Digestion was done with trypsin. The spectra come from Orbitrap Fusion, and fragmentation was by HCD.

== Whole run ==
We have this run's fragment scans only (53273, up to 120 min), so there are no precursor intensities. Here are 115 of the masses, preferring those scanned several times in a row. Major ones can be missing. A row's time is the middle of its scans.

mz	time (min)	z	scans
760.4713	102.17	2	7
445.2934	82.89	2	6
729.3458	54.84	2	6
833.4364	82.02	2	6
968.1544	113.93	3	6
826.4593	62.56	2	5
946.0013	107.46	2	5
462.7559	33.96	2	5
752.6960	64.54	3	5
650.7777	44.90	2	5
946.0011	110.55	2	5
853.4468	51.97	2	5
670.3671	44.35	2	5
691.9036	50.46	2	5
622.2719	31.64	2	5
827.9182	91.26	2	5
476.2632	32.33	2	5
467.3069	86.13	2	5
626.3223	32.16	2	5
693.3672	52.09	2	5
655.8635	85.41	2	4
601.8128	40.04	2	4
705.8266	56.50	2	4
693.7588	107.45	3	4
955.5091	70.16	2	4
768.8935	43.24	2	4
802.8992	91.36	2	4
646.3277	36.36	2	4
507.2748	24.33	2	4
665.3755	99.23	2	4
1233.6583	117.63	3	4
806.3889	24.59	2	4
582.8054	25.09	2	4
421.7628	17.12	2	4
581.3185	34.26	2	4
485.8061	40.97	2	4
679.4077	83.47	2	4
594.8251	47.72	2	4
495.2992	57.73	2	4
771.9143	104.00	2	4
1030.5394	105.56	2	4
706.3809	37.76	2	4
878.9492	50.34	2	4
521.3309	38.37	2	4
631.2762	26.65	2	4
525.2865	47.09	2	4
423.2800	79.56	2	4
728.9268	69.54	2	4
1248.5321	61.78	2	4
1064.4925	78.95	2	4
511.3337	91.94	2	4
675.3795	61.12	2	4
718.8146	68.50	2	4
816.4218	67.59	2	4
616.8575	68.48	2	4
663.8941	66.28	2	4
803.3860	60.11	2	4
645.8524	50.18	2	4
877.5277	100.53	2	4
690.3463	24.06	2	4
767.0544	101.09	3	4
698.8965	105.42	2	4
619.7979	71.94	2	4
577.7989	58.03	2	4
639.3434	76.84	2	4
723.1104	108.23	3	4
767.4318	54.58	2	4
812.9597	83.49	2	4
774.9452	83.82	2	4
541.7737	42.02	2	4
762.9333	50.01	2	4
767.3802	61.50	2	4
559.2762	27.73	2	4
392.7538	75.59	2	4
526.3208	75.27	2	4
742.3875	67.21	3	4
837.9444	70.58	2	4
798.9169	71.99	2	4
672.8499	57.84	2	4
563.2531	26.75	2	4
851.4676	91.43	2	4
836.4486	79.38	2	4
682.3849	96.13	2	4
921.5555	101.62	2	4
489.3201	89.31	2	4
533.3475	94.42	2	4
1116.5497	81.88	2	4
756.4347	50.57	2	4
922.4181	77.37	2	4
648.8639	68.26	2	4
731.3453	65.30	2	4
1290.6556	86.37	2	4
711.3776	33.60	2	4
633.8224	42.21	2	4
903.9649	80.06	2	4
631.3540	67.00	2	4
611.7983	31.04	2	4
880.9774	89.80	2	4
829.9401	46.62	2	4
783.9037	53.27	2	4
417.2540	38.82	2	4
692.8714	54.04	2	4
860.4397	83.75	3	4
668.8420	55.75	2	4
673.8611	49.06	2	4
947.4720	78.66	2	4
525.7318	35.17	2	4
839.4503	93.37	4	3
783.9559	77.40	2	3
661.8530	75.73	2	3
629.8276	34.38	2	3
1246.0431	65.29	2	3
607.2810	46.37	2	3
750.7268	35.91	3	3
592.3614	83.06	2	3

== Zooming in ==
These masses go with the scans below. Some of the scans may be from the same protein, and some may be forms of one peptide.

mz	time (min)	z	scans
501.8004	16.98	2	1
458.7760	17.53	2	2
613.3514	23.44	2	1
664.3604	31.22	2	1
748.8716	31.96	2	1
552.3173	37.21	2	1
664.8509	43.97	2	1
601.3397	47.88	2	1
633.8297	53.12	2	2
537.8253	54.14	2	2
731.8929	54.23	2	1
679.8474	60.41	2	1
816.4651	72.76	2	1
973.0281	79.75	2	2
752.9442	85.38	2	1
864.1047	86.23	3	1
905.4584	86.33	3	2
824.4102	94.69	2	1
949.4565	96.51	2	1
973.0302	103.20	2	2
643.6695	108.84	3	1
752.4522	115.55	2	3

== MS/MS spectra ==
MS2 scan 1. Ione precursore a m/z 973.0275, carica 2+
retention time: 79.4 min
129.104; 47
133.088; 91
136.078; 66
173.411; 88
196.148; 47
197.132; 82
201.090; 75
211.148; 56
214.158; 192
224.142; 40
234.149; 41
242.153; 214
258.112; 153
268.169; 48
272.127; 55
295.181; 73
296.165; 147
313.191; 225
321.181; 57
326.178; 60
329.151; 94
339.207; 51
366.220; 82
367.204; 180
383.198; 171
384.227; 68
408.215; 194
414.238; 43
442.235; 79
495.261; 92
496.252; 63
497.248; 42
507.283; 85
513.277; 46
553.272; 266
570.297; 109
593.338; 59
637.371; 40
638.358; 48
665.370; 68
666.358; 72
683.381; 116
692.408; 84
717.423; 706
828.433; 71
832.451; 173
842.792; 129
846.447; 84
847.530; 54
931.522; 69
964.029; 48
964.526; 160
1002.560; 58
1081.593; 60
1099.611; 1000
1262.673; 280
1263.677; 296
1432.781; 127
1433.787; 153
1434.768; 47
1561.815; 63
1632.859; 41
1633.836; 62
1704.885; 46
Interpreted peaks: 234.15 (y2); 321.18 (y3); 408.22 (y4); 507.28 (y5); 717.42 (y7); 832.45 (y8); 931.52 (y9); 1002.56 (y10); 1099.61 (y11); 1262.67 (y12); 1432.78 (y14); 1561.82 (y15); 1632.86 (y16); 242.15 (b2); 313.19 (b3); 384.23 (b4); 513.28 (b5); 570.30 (b6); 683.38 (b7); 846.45 (b8); 129.10 (y1-H2O); 1081.59 (y11-H2O); 224.14 (b2-H2O); 295.18 (b3-H2O); 296.17 (b3-NH3); 366.22 (b4-H2O); 367.20 (b4-NH3); 495.26 (b5-H2O); 496.25 (b5-NH3); 553.27 (b6-NH3); 665.37 (b7-H2O); 666.36 (b7-NH3); 828.43 (b8-H2O); 214.16 (a2); 964.03 (prec-H2O²⁺); 964.53 (prec-NH3²⁺); 201.09 (int(AE)); 211.15 (int(PL)); 258.11 (int(AEG)); 268.17 (int(PAV)); 272.13 (int(AAE)); 326.18 (int(DPL)); 329.15 (int(AAEG)); 383.20 (int(PAVD)); 593.34 (int(PAVDPL)); 136.08 (imm(Y)); 1263.68 (y12 iso1); 1433.79 (y14 iso1)
Proposed peptides: {"QLAAEGLYPAVDPLVSSSK": "99%"}

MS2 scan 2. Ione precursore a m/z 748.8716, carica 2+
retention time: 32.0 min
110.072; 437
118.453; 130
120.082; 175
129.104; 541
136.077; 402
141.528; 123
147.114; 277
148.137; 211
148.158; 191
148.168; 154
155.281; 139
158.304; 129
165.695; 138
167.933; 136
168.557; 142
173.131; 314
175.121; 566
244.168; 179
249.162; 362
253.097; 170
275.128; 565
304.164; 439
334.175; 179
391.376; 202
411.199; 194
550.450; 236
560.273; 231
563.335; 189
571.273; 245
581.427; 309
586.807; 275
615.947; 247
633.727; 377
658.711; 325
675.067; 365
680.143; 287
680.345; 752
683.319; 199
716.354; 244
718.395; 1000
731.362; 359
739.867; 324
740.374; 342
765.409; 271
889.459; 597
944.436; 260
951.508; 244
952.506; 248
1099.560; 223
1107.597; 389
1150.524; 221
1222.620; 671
Interpreted peaks: 175.12 (y1); 304.16 (y2); 951.51 (y9); 1107.60 (y11); 1222.62 (y12); 680.35 (y13²⁺); 275.13 (b2); 739.87 (prec-H2O²⁺); 110.07 (imm(H)); 120.08 (imm(F)); 740.37 (prec-H2O²⁺ iso1); 952.51 (y9 iso1)
Proposed peptides: {"HHDGVSVFSGIGER": "90%"}

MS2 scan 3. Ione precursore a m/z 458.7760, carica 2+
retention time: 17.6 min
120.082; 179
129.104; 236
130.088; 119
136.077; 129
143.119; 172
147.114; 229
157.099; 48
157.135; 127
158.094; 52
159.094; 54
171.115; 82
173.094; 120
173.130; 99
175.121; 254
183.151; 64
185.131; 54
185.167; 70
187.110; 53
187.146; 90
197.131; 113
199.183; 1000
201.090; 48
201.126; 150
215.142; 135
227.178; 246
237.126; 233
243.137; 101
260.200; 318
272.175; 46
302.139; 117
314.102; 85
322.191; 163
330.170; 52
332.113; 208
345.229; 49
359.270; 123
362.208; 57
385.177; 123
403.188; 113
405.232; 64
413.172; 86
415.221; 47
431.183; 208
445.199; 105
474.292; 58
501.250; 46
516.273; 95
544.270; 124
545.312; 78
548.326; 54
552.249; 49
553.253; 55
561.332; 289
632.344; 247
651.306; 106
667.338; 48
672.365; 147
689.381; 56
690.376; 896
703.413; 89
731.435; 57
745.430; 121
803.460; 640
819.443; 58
Interpreted peaks: 147.11 (y1); 260.20 (y2); 359.27 (y3); 561.33 (y5); 690.38 (y6); 803.46 (y7); 227.18 (b2); 129.10 (y1-H2O); 130.09 (y1-NH3); 672.37 (y6-H2O); 199.18 (a2); 215.14 (int(LE-CO)); 243.14 (int(LE)); 302.14 (int(SDV)); 314.10 (int(ESD-H2O)); 330.17 (int(LES)); 332.11 (int(ESD)); 415.22 (int(SDVL)); 431.18 (int(ESDV)); 445.20 (int(LESD))
Proposed peptides: {"ILESDVLK": "95%"}

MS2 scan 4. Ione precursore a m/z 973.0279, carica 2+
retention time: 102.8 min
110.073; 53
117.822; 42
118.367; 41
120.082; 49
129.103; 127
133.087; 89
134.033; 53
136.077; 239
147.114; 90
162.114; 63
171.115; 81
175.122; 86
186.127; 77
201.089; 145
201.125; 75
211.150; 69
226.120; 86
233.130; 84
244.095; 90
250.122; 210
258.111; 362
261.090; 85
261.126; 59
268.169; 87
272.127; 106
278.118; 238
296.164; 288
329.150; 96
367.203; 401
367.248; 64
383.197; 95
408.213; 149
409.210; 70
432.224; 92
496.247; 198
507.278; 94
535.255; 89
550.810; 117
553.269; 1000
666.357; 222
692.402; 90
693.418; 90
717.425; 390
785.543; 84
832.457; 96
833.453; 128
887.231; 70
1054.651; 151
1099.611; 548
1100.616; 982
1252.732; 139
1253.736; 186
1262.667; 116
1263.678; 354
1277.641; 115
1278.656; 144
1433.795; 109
The same precursor as scan 1, but 23 min later. Recurring here: that scan's y4, y5, y7, y8, y11 and y12.
Interpreted peaks: 147.11 (y1); 408.21 (y4); 507.28 (y5); 717.43 (y7); 832.46 (y8); 1099.61 (y11); 1262.67 (y12); 129.10 (y1-H2O); 296.16 (b3-NH3); 367.20 (b4-NH3); 496.25 (b5-NH3); 553.27 (b6-NH3); 666.36 (b7-NH3); 171.12 (int(GL)); 201.09 (int(AE)); 233.13 (int(YP-CO)); 258.11 (int(AEG)); 261.13 (int(YP)); 268.17 (int(PAV)); 272.13 (int(AAE)); 329.15 (int(AAEG)); 383.20 (int(PAVD)); 136.08 (imm(Y))
Proposed peptides: {"QLAAEGLYPAVDPLVSSSK": "90%"}

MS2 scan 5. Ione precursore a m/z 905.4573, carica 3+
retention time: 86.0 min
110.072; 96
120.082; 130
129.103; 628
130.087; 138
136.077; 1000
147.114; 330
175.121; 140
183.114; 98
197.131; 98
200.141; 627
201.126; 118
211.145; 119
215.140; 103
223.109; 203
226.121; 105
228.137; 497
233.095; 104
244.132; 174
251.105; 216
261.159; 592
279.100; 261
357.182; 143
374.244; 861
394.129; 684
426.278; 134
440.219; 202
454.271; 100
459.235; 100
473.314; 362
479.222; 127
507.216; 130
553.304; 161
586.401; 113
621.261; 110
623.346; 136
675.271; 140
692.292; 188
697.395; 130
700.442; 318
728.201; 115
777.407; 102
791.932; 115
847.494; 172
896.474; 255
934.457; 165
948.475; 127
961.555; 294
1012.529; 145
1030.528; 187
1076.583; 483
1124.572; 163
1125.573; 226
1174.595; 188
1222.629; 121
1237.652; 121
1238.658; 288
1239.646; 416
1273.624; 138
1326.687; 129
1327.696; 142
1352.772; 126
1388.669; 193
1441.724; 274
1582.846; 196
Interpreted peaks: 147.11 (y1); 261.16 (y2); 374.24 (y3); 473.31 (y4); 586.40 (y5); 700.44 (y6); 961.56 (y8); 1076.58 (y9); 1239.65 (y10); 1326.69 (y11); 1441.72 (y12); 279.10 (b2); 394.13 (b3); 507.22 (b4); 621.26 (b5); 692.29 (b6); 459.24 (b8²⁺); 1030.53 (b9); 1174.60 (b11); 1388.67 (b13); 129.10 (y1-H2O); 130.09 (y1-NH3); 244.13 (y2-NH3); 1222.63 (y10-NH3); 675.27 (b6-NH3); 1012.53 (b9-H2O); 251.11 (a2); 479.22 (a4); 183.11 (int(LS-H2O)); 200.14 (int(AK)); 201.13 (int(LS)); 211.15 (int(PL)); 228.14 (int(LN)); 426.28 (int(KPLS)); 454.27 (int(PLSGV)); 120.08 (imm(F)); 136.08 (imm(Y)); 1327.70 (y11 iso1)
Proposed peptides: {"YDDLNAKPLSGVDSYDNFNLVLNK": "99%"}

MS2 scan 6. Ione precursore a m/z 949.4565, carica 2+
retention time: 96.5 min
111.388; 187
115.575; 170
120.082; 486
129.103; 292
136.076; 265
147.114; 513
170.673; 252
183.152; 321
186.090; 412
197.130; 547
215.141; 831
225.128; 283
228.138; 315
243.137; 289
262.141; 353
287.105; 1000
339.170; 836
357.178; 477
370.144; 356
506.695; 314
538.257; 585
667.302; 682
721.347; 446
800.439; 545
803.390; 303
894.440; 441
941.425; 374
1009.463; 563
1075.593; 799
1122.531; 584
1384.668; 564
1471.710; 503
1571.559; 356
Interpreted peaks: 147.11 (y1); 262.14 (y2); 538.26 (y4); 667.30 (y5); 894.44 (y7); 1009.46 (y8); 1122.53 (y9); 243.14 (b2); 357.18 (b3); 129.10 (y1-H2O); 225.13 (b2-H2O); 339.17 (b3-H2O); 215.14 (a2); 186.09 (int(NA)); 228.14 (int(IN)); 120.08 (imm(F))
Proposed peptides: {"EINASNFLDNIEFEDK": "99%"}

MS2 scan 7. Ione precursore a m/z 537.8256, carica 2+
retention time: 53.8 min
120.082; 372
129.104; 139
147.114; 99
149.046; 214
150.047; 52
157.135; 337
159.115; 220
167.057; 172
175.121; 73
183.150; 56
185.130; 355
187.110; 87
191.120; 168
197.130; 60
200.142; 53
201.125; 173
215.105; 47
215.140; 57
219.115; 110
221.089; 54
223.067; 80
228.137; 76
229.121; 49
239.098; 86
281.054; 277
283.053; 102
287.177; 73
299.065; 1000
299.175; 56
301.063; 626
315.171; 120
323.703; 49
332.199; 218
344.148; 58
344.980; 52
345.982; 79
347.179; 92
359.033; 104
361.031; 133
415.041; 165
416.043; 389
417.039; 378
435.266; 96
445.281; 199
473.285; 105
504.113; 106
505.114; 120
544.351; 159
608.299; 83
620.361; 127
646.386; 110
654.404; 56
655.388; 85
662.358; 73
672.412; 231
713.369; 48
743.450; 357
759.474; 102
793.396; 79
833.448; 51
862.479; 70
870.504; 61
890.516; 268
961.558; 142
Interpreted peaks: 147.11 (y1); 445.28 (y4); 544.35 (y5); 672.41 (y6); 890.52 (y8); 961.56 (y9); 185.13 (b2); 332.20 (b3); 743.45 (b7); 129.10 (y1-H2O); 200.14 (y2-H2O); 201.13 (y2-NH3); 315.17 (y3-NH3); 655.39 (y6-NH3); 157.14 (a2); 299.18 (int(AQV)); 120.08 (imm(F))
Proposed peptides: {"IAFAQVLNAK": "99%"}

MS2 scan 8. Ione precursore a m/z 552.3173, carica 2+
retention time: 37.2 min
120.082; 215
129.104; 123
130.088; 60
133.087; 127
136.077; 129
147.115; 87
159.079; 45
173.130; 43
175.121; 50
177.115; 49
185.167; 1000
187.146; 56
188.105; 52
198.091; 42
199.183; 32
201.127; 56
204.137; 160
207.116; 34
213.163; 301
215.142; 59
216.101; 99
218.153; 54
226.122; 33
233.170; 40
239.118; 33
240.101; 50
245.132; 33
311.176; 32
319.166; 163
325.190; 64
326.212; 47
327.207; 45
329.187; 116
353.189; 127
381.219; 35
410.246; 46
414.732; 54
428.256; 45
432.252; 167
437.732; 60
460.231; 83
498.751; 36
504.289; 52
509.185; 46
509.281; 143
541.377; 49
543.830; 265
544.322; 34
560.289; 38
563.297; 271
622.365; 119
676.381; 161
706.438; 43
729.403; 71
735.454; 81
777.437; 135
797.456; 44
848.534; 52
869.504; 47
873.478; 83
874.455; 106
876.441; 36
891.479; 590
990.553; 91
Interpreted peaks: 147.12 (y1); 204.14 (y2); 319.17 (y3); 432.25 (y4); 563.30 (y5); 676.38 (y6); 891.48 (y8); 213.16 (b2); 327.21 (b3); 428.26 (b4); 129.10 (y1-H2O); 130.09 (y1-NH3); 874.46 (y8-NH3); 410.25 (b4-H2O); 185.17 (a2); 311.18 (int(NTI-H2O)); 329.19 (int(NTI)); 460.23 (int(NTIM))
Proposed peptides: {"LVNTIMLDGK": "99%"}

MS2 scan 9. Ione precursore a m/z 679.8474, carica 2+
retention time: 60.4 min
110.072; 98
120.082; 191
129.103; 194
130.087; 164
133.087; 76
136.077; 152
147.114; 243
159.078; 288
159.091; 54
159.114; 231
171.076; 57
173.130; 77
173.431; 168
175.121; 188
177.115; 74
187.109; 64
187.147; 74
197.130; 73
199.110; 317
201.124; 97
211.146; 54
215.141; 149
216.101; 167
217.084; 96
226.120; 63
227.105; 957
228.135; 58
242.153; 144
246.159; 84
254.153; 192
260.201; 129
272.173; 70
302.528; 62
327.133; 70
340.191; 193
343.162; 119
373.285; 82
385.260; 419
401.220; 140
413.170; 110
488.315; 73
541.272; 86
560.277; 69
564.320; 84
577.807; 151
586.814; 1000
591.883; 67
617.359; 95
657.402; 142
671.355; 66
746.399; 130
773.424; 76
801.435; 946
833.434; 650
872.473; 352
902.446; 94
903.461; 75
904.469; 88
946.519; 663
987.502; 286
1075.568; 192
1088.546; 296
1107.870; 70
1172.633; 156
Interpreted peaks: 147.11 (y1); 260.20 (y2); 373.29 (y3); 488.32 (y4); 617.36 (y5); 746.40 (y6); 833.43 (y7); 946.52 (y8); 1075.57 (y9); 1172.63 (y10); 586.81 (y10²⁺); 413.17 (b4); 129.10 (y1-H2O); 130.09 (y1-NH3); 577.81 (y10-H2O²⁺); 159.08 (a2); 340.19 (int(PEI))
Proposed peptides: {"DAPEISEEDLLK": "99%"}

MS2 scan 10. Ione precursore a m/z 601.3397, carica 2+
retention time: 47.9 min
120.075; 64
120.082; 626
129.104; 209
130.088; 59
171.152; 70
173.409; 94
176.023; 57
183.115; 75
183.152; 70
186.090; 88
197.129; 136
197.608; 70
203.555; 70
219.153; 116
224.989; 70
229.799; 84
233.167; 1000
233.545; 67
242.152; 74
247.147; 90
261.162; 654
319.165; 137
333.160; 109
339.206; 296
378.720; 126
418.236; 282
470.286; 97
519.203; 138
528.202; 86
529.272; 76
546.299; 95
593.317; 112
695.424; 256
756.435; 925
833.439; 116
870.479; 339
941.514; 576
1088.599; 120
Interpreted peaks: 319.17 (y3); 418.24 (y4); 546.30 (y5); 756.44 (y7); 378.72 (y7²⁺); 870.48 (y8); 941.51 (y9); 261.16 (b2); 129.10 (y1-H2O); 130.09 (y1-NH3); 529.27 (y5-NH3); 233.17 (a2); 186.09 (int(AN)); 242.15 (int(IQ)); 333.16 (int(FAN)); 339.21 (int(PIQ)); 120.08 (imm(F))
Proposed peptides: {"LFANPIQVGDK": "99%"}

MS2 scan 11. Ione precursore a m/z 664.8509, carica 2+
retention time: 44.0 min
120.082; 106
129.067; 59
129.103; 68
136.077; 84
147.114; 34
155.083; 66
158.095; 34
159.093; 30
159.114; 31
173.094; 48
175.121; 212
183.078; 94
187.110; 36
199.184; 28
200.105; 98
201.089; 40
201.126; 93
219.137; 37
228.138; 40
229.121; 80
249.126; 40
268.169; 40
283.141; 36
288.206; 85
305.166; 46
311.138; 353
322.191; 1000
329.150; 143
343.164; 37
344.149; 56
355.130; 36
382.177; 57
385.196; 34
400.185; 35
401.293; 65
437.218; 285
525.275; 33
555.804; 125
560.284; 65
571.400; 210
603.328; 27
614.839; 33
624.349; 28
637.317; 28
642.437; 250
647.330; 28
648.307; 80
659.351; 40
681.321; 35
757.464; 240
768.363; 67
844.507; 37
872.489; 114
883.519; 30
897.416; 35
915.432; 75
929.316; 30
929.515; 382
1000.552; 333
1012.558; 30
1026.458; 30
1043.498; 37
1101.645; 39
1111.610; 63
Interpreted peaks: 175.12 (y1); 288.21 (y2); 401.29 (y3); 571.40 (y5); 642.44 (y6); 757.46 (y7); 872.49 (y8); 929.52 (y9); 1000.55 (y10); 201.09 (b2); 329.15 (b3); 400.19 (b4); 158.10 (y1-NH3); 555.80 (y11-H2O²⁺); 183.08 (b2-H2O); 311.14 (b3-H2O); 382.18 (b4-H2O); 173.09 (a2); 129.07 (int(AG)); 200.11 (int(AQ))
Proposed peptides: {"EAQAGDN[Deamidated]AGLLLR": "99%"}

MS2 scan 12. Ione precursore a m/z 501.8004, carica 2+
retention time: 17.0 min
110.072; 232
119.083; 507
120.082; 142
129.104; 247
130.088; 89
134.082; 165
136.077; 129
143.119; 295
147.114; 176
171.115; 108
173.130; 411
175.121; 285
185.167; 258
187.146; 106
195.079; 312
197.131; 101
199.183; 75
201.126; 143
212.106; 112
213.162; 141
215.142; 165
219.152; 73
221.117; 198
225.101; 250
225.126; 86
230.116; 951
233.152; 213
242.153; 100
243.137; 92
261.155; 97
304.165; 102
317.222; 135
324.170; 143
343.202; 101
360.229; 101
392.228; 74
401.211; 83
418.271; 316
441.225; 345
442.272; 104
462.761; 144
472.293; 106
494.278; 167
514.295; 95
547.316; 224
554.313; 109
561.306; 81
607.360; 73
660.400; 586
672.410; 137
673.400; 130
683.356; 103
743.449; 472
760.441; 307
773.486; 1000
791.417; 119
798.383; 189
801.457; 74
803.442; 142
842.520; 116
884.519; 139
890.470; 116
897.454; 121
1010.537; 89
Interpreted peaks: 147.11 (y1); 317.22 (y3); 418.27 (y4); 547.32 (y5); 660.40 (y6); 773.49 (y7); 230.12 (b2); 343.20 (b3); 129.10 (y1-H2O); 130.09 (y1-NH3); 201.13 (y4-NH3²⁺); 884.52 (y8-NH3); 442.27 (y8-H2O²⁺); 212.11 (b2-H2O); 401.21 (int(LETG))
Proposed peptides: {"TQILETGIK": "99%"}
Probable second peptide in the scan: GISHVIVDEIHER, charge 3, m/z 501.94; its peaks: 171.12 (b2); 175.12 (y1); 304.17 (y2); 441.23 (y3); 494.28 (b5); 554.31 (y4); 607.36 (b6); 683.36 (y5); 798.38 (y6); 897.45 (y7); 1010.54 (y8)

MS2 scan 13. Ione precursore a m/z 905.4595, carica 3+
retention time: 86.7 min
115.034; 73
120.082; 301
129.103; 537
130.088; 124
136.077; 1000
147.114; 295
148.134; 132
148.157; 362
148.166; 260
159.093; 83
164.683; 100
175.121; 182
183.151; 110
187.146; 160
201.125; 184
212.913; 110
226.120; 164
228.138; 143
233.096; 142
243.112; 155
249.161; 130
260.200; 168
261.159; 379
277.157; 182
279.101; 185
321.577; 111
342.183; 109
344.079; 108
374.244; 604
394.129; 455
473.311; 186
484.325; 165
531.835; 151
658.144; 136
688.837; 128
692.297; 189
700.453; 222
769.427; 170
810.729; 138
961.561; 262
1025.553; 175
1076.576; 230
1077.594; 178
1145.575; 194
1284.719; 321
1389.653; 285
Same precursor as scan 5. Recurring here: scan 5's b3, b6, y1, y2, y3, y4, y8 and y9.
Interpreted peaks: 147.11 (y1); 261.16 (y2); 374.24 (y3); 473.31 (y4); 961.56 (y8); 1076.58 (y9); 279.10 (b2); 394.13 (b3); 692.30 (b6); 129.10 (y1-H2O); 130.09 (y1-NH3); 201.13 (int(LS)); 228.14 (int(LN)); 120.08 (imm(F)); 136.08 (imm(Y))
Proposed peptides: {"YDDLNAKPLSGVDSYDNFNLVLNK": "90%"}

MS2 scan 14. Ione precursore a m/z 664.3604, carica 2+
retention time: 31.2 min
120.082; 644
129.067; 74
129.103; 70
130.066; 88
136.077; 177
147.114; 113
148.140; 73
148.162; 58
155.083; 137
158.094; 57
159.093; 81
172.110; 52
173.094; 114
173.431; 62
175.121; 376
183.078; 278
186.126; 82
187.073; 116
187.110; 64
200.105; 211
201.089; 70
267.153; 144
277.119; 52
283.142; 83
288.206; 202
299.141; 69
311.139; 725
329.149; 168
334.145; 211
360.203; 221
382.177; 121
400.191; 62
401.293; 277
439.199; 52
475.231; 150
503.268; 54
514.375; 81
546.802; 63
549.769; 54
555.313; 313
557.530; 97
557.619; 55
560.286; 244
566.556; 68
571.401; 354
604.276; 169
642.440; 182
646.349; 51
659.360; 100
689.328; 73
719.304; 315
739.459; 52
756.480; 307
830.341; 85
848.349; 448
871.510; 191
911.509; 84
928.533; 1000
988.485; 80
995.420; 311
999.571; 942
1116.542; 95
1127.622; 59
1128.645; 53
Relative to scan 11, the neutral mass is about 0.98 Da lighter. The peaks in common include scan 11's b2, b3, b4, y1, y2, y3, y5 and y6. Moved by the same mass: that scan's y7 to 756.48, y8 to 871.51, y9 to 928.53, y10 to 999.57.
Interpreted peaks: 175.12 (y1); 288.21 (y2); 401.29 (y3); 514.38 (y4); 571.40 (y5); 642.44 (y6); 756.48 (y7); 871.51 (y8); 928.53 (y9); 999.57 (y10); 1127.62 (y11); 201.09 (b2); 329.15 (b3); 400.19 (b4); 158.09 (y1-NH3); 739.46 (y7-NH3); 911.51 (y9-NH3); 555.31 (y11-H2O²⁺); 183.08 (b2-H2O); 311.14 (b3-H2O); 382.18 (b4-H2O); 439.20 (b5-H2O); 173.09 (a2); 129.07 (int(AG)); 172.11 (int(AQ-CO)); 200.11 (int(AQ))
Proposed peptides: {"EAQAGDNAGLLLR": "99%"}

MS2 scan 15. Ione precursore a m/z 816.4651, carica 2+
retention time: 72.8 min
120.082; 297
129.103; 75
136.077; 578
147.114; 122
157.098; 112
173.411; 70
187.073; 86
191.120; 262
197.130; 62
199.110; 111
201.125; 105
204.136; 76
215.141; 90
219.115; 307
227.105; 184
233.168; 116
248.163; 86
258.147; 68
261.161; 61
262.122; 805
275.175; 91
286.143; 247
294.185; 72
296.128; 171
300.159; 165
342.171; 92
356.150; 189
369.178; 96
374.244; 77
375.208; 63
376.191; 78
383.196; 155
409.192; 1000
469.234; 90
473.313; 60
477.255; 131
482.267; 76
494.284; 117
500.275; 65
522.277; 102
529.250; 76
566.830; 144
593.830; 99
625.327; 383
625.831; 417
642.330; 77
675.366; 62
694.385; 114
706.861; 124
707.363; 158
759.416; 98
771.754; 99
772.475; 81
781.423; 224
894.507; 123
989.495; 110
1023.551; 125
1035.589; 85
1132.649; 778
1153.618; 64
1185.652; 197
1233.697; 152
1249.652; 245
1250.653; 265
Interpreted peaks: 147.11 (y1); 204.14 (y2); 275.18 (y3); 374.24 (y4); 473.31 (y5); 1035.59 (y10); 1132.65 (y11); 566.83 (y11²⁺); 1233.70 (y12); 157.10 (b2); 286.14 (b3); 500.28 (b5); 482.27 (b5-H2O); 129.10 (a2); 258.15 (a3); 300.16 (int(GEL)); 120.08 (imm(F))
Proposed peptides: {"VGELTPFSNTIVVAGK": "99%"}
Probable second peptide in the scan: AFYPEEISSM[Oxidation]VLTK, charge 2, m/z 815.92; its peaks: 219.12 (b2); 248.16 (y2); 694.39 (y6); 781.42 (y7); 894.51 (y8); 1023.55 (y9); 1249.65 (y11)

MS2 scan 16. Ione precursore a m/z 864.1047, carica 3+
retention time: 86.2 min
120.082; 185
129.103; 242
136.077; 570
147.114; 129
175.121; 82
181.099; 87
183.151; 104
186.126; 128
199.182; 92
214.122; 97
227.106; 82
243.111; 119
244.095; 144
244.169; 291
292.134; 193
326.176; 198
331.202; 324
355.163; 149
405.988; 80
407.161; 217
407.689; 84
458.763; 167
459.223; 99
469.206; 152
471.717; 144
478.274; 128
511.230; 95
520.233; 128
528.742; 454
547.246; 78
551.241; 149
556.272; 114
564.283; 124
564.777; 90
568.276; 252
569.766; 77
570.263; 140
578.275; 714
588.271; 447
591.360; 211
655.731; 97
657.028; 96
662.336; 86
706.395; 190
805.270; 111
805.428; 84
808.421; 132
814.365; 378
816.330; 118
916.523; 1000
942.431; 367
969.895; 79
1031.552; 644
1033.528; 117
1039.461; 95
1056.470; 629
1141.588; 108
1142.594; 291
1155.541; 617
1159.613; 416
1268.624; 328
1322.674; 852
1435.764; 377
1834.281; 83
Interpreted peaks: 147.11 (y1); 244.17 (y2); 331.20 (y3); 478.27 (y4); 591.36 (y5); 706.40 (y6); 916.52 (y8); 458.76 (y8²⁺); 1031.55 (y9); 1159.61 (y10); 1322.67 (y11); 1435.76 (y12); 459.22 (b4); 588.27 (b5); 814.37 (b7); 407.69 (b7²⁺); 942.43 (b8); 471.72 (b8²⁺); 1056.47 (b9); 528.74 (b9²⁺); 1155.54 (b10); 578.28 (b10²⁺); 1268.62 (b11); 129.10 (y1-H2O); 1141.59 (y10-H2O); 1142.59 (y10-NH3); 570.26 (b5-H2O); 520.23 (b9-NH3²⁺); 569.77 (b10-NH3²⁺); 186.13 (int(NV-CO)); 214.12 (int(NV)); 227.11 (int(EP)); 243.11 (int(QN)); 244.10 (int(QD)); 292.13 (int(YQ)); 326.18 (int(DPI)); 355.16 (int(PEQ)); 407.16 (int(YQD)); 469.21 (int(PEQN)); 568.28 (int(PEQNV)); 120.08 (imm(F)); 136.08 (imm(Y))
Proposed peptides: {"KTNDEPEQNVIYQDPIDLFSPK": "99%"}

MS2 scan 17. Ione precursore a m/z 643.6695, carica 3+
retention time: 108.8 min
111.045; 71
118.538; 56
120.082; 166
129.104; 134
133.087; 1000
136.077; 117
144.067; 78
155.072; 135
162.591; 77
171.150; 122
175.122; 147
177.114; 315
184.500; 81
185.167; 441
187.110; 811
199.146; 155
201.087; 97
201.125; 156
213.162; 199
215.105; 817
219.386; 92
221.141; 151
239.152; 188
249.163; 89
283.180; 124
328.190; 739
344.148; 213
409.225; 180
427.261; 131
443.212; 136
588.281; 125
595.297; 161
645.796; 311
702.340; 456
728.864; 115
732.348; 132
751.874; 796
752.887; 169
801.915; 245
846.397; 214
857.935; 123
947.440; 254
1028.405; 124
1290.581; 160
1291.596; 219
Interpreted peaks: 175.12 (y1); 409.23 (y3); 595.30 (y5); 732.35 (y6); 846.40 (y7); 947.44 (y8); 588.28 (y10²⁺); 1290.58 (y11); 645.80 (y11²⁺); 702.34 (y12²⁺); 751.87 (y13²⁺); 215.11 (b2); 328.19 (b3); 427.26 (b4); 187.11 (a2); 171.15 (int(VV-CO)); 185.17 (int(VL-CO)); 199.15 (int(VV)); 213.16 (int(VL)); 344.15 (int(IDD)); 136.08 (imm(Y)); 1291.60 (y11 iso1)
Proposed peptides: {"DVLVVIDDLTNHADAYR": "99%"}

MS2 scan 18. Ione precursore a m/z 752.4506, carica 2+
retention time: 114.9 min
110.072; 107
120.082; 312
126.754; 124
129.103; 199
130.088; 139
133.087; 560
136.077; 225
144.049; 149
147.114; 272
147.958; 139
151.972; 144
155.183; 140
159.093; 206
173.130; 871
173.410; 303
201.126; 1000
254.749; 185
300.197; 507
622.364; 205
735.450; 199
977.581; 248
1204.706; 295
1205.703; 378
Interpreted peaks: 147.11 (y1); 622.36 (y5); 735.45 (y6); 977.58 (y8); 1204.71 (y10); 201.13 (b2); 300.20 (b3); 129.10 (y1-H2O); 130.09 (y1-NH3); 173.13 (a2); 120.08 (imm(F)); 1205.70 (y10 iso1)
Proposed peptides: {"TVVVQELINTFIK": "99%"}

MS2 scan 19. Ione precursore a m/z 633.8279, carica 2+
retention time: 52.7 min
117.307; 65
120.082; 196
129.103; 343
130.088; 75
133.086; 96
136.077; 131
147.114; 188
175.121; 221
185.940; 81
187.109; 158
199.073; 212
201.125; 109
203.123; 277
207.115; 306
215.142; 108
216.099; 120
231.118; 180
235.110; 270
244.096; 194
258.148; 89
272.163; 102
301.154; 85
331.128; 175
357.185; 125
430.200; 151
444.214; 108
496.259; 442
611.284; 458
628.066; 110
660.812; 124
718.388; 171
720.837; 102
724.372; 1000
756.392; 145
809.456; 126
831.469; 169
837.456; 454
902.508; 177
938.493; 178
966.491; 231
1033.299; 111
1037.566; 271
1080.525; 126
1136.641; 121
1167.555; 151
Interpreted peaks: 175.12 (y1); 496.26 (y4); 611.28 (y5); 724.37 (y6); 837.46 (y7); 966.49 (y8); 1080.53 (y9); 1167.56 (y10); 187.11 (b2); 301.15 (b3); 430.20 (b4); 207.12 (int(FS-CO)); 216.10 (int(NE-CO)); 235.11 (int(FS)); 244.10 (int(NE)); 331.13 (int(SNE)); 444.21 (int(SNEI)); 120.08 (imm(F))
Proposed peptides: {"VSNEILDFSSR": "99%"}

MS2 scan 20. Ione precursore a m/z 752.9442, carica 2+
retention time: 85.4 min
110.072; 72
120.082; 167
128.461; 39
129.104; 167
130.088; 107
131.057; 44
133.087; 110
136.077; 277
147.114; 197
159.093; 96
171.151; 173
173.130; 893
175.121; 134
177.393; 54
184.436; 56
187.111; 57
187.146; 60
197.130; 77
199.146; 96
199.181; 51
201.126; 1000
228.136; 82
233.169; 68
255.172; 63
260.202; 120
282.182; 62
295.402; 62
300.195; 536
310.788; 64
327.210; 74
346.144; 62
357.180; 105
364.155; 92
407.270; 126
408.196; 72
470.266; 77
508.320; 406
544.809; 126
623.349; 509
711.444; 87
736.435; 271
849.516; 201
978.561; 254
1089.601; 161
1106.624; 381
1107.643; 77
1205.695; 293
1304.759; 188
Compared with scan 18, this peptide measures about 0.99 Da heavier. Shared peaks include that scan's b2, b3 and y1. Shifted by that mass: that scan's y5 to 623.35, y6 to 736.44, y8 to 978.56, y10 to 1205.70.
Interpreted peaks: 147.11 (y1); 260.20 (y2); 407.27 (y3); 508.32 (y4); 623.35 (y5); 736.44 (y6); 849.52 (y7); 978.56 (y8); 1106.62 (y9); 1205.70 (y10); 1304.76 (y11); 201.13 (b2); 300.20 (b3); 129.10 (y1-H2O); 130.09 (y1-NH3); 1089.60 (y9-NH3); 544.81 (y9-H2O²⁺); 282.18 (b3-H2O); 173.13 (a2); 171.15 (int(VV-CO)); 199.15 (int(VV)); 228.14 (int(VQ)); 346.14 (int(N[Deamidated]TF-H2O)); 357.18 (int(VQE)); 364.16 (int(N[Deamidated]TF)); 470.27 (int(VQEL)); 120.08 (imm(F))
Proposed peptides: {"TVVVQELIN[Deamidated]TFIK": "99%"}

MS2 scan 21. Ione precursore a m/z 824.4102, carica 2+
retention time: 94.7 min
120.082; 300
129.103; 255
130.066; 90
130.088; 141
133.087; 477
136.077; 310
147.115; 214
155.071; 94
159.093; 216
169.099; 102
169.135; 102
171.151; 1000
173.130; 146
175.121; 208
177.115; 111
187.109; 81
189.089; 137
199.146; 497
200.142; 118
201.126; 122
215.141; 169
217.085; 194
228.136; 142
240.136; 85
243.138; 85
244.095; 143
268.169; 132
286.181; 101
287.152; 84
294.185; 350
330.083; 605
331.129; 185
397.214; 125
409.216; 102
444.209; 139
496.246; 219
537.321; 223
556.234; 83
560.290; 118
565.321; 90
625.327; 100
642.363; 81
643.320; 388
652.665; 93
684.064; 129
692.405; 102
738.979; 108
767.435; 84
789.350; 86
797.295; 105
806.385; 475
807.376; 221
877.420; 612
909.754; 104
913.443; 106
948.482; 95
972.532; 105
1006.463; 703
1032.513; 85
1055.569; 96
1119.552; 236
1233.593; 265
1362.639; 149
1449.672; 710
Interpreted peaks: 147.12 (y1); 294.19 (y2); 409.22 (y3); 496.25 (y4); 643.32 (y5); 806.39 (y6); 877.42 (y7); 1006.46 (y8); 1119.55 (y9); 1233.59 (y10); 1362.64 (y11); 1449.67 (y12); 199.15 (b2); 286.18 (b3); 129.10 (y1-H2O); 130.09 (y1-NH3); 789.35 (y6-NH3); 268.17 (b3-H2O); 397.21 (b4-H2O); 625.33 (b6-NH3); 171.15 (a2); 169.10 (int(VS-H2O)); 187.11 (int(VS)); 189.09 (int(SE-CO)); 200.14 (int(NL-CO)); 215.14 (int(LE-CO)); 217.09 (int(SE)); 228.14 (int(NL)); 243.14 (int(LE)); 244.10 (int(EN)); 331.13 (int(SEN)); 120.08 (imm(F)); 136.08 (imm(Y))
Proposed peptides: {"VVSENLEAYFSDFK": "99%"}

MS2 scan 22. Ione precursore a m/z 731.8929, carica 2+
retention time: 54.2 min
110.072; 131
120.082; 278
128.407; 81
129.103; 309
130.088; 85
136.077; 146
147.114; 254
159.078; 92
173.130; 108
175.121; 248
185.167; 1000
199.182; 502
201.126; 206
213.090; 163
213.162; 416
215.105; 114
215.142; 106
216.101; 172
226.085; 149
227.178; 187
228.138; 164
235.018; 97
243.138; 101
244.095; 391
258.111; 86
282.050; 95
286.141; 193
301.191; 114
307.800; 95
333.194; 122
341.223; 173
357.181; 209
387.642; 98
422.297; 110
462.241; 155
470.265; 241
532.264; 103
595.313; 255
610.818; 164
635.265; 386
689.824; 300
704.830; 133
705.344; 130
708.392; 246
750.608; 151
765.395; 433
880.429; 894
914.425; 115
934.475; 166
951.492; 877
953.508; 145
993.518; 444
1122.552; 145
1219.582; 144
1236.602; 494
Interpreted peaks: 175.12 (y1); 333.19 (y3); 462.24 (y4); 765.40 (y7); 880.43 (y8); 993.52 (y9); 1122.55 (y10); 1236.60 (y11); 227.18 (b2); 341.22 (b3); 470.27 (b4); 1219.58 (y11-NH3); 199.18 (a2); 286.14 (int(LN[Deamidated]G)); 357.18 (int(INE)); 120.08 (imm(F))
Proposed peptides: {"IINELN[Deamidated]GFVEGTR": "99%"}

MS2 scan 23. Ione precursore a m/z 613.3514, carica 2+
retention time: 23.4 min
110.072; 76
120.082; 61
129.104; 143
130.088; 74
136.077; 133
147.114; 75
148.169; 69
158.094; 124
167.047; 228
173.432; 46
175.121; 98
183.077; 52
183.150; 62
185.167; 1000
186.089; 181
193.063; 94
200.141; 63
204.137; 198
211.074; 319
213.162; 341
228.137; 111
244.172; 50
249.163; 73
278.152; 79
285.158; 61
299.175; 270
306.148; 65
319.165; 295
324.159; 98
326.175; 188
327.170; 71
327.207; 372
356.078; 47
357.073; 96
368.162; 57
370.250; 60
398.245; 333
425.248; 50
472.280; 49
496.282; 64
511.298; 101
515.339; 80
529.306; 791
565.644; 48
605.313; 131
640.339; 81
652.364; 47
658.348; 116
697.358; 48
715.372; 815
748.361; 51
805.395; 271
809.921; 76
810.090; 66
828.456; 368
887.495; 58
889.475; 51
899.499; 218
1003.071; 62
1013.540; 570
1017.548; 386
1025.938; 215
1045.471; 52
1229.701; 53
Interpreted peaks: 147.11 (y1); 204.14 (y2); 319.17 (y3); 529.31 (y5); 658.35 (y6); 715.37 (y7); 828.46 (y8); 899.50 (y9); 1013.54 (y10); 213.16 (b2); 327.21 (b3); 398.25 (b4); 129.10 (y1-H2O); 130.09 (y1-NH3); 511.30 (y5-H2O); 640.34 (y6-H2O); 697.36 (y7-H2O); 185.17 (a2); 370.25 (a4); 158.09 (int(NA-CO)); 186.09 (int(NA)); 200.14 (int(IN-CO)); 228.14 (int(IN)); 299.18 (int(INA)); 326.18 (int(PID))
Proposed peptides: {"VINALGEPIDGK": "99%"}

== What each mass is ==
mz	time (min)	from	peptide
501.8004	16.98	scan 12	TQILETGIK
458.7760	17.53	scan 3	ILESDVLK
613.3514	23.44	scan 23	VINALGEPIDGK
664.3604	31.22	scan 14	EAQAGDNAGLLLR
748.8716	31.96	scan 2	HHDGVSVFSGIGER
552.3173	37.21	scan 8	LVNTIMLDGK
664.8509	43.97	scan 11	EAQAGDN[Deamidated]AGLLLR
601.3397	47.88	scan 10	LFANPIQVGDK
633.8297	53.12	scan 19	VSNEILDFSSR
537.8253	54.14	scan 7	IAFAQVLNAK
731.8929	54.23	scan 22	IINELN[Deamidated]GFVEGTR
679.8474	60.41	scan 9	DAPEISEEDLLK
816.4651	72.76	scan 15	VGELTPFSNTIVVAGK
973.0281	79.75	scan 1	QLAAEGLYPAVDPLVSSSK
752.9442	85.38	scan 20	TVVVQELIN[Deamidated]TFIK
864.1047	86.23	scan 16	KTNDEPEQNVIYQDPIDLFSPK
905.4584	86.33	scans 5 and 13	YDDLNAKPLSGVDSYDNFNLVLNK
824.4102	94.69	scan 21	VVSENLEAYFSDFK
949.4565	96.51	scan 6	EINASNFLDNIEFEDK
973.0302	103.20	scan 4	QLAAEGLYPAVDPLVSSSK
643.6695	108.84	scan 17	DVLVVIDDLTNHADAYR
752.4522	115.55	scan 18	TVVVQELINTFIK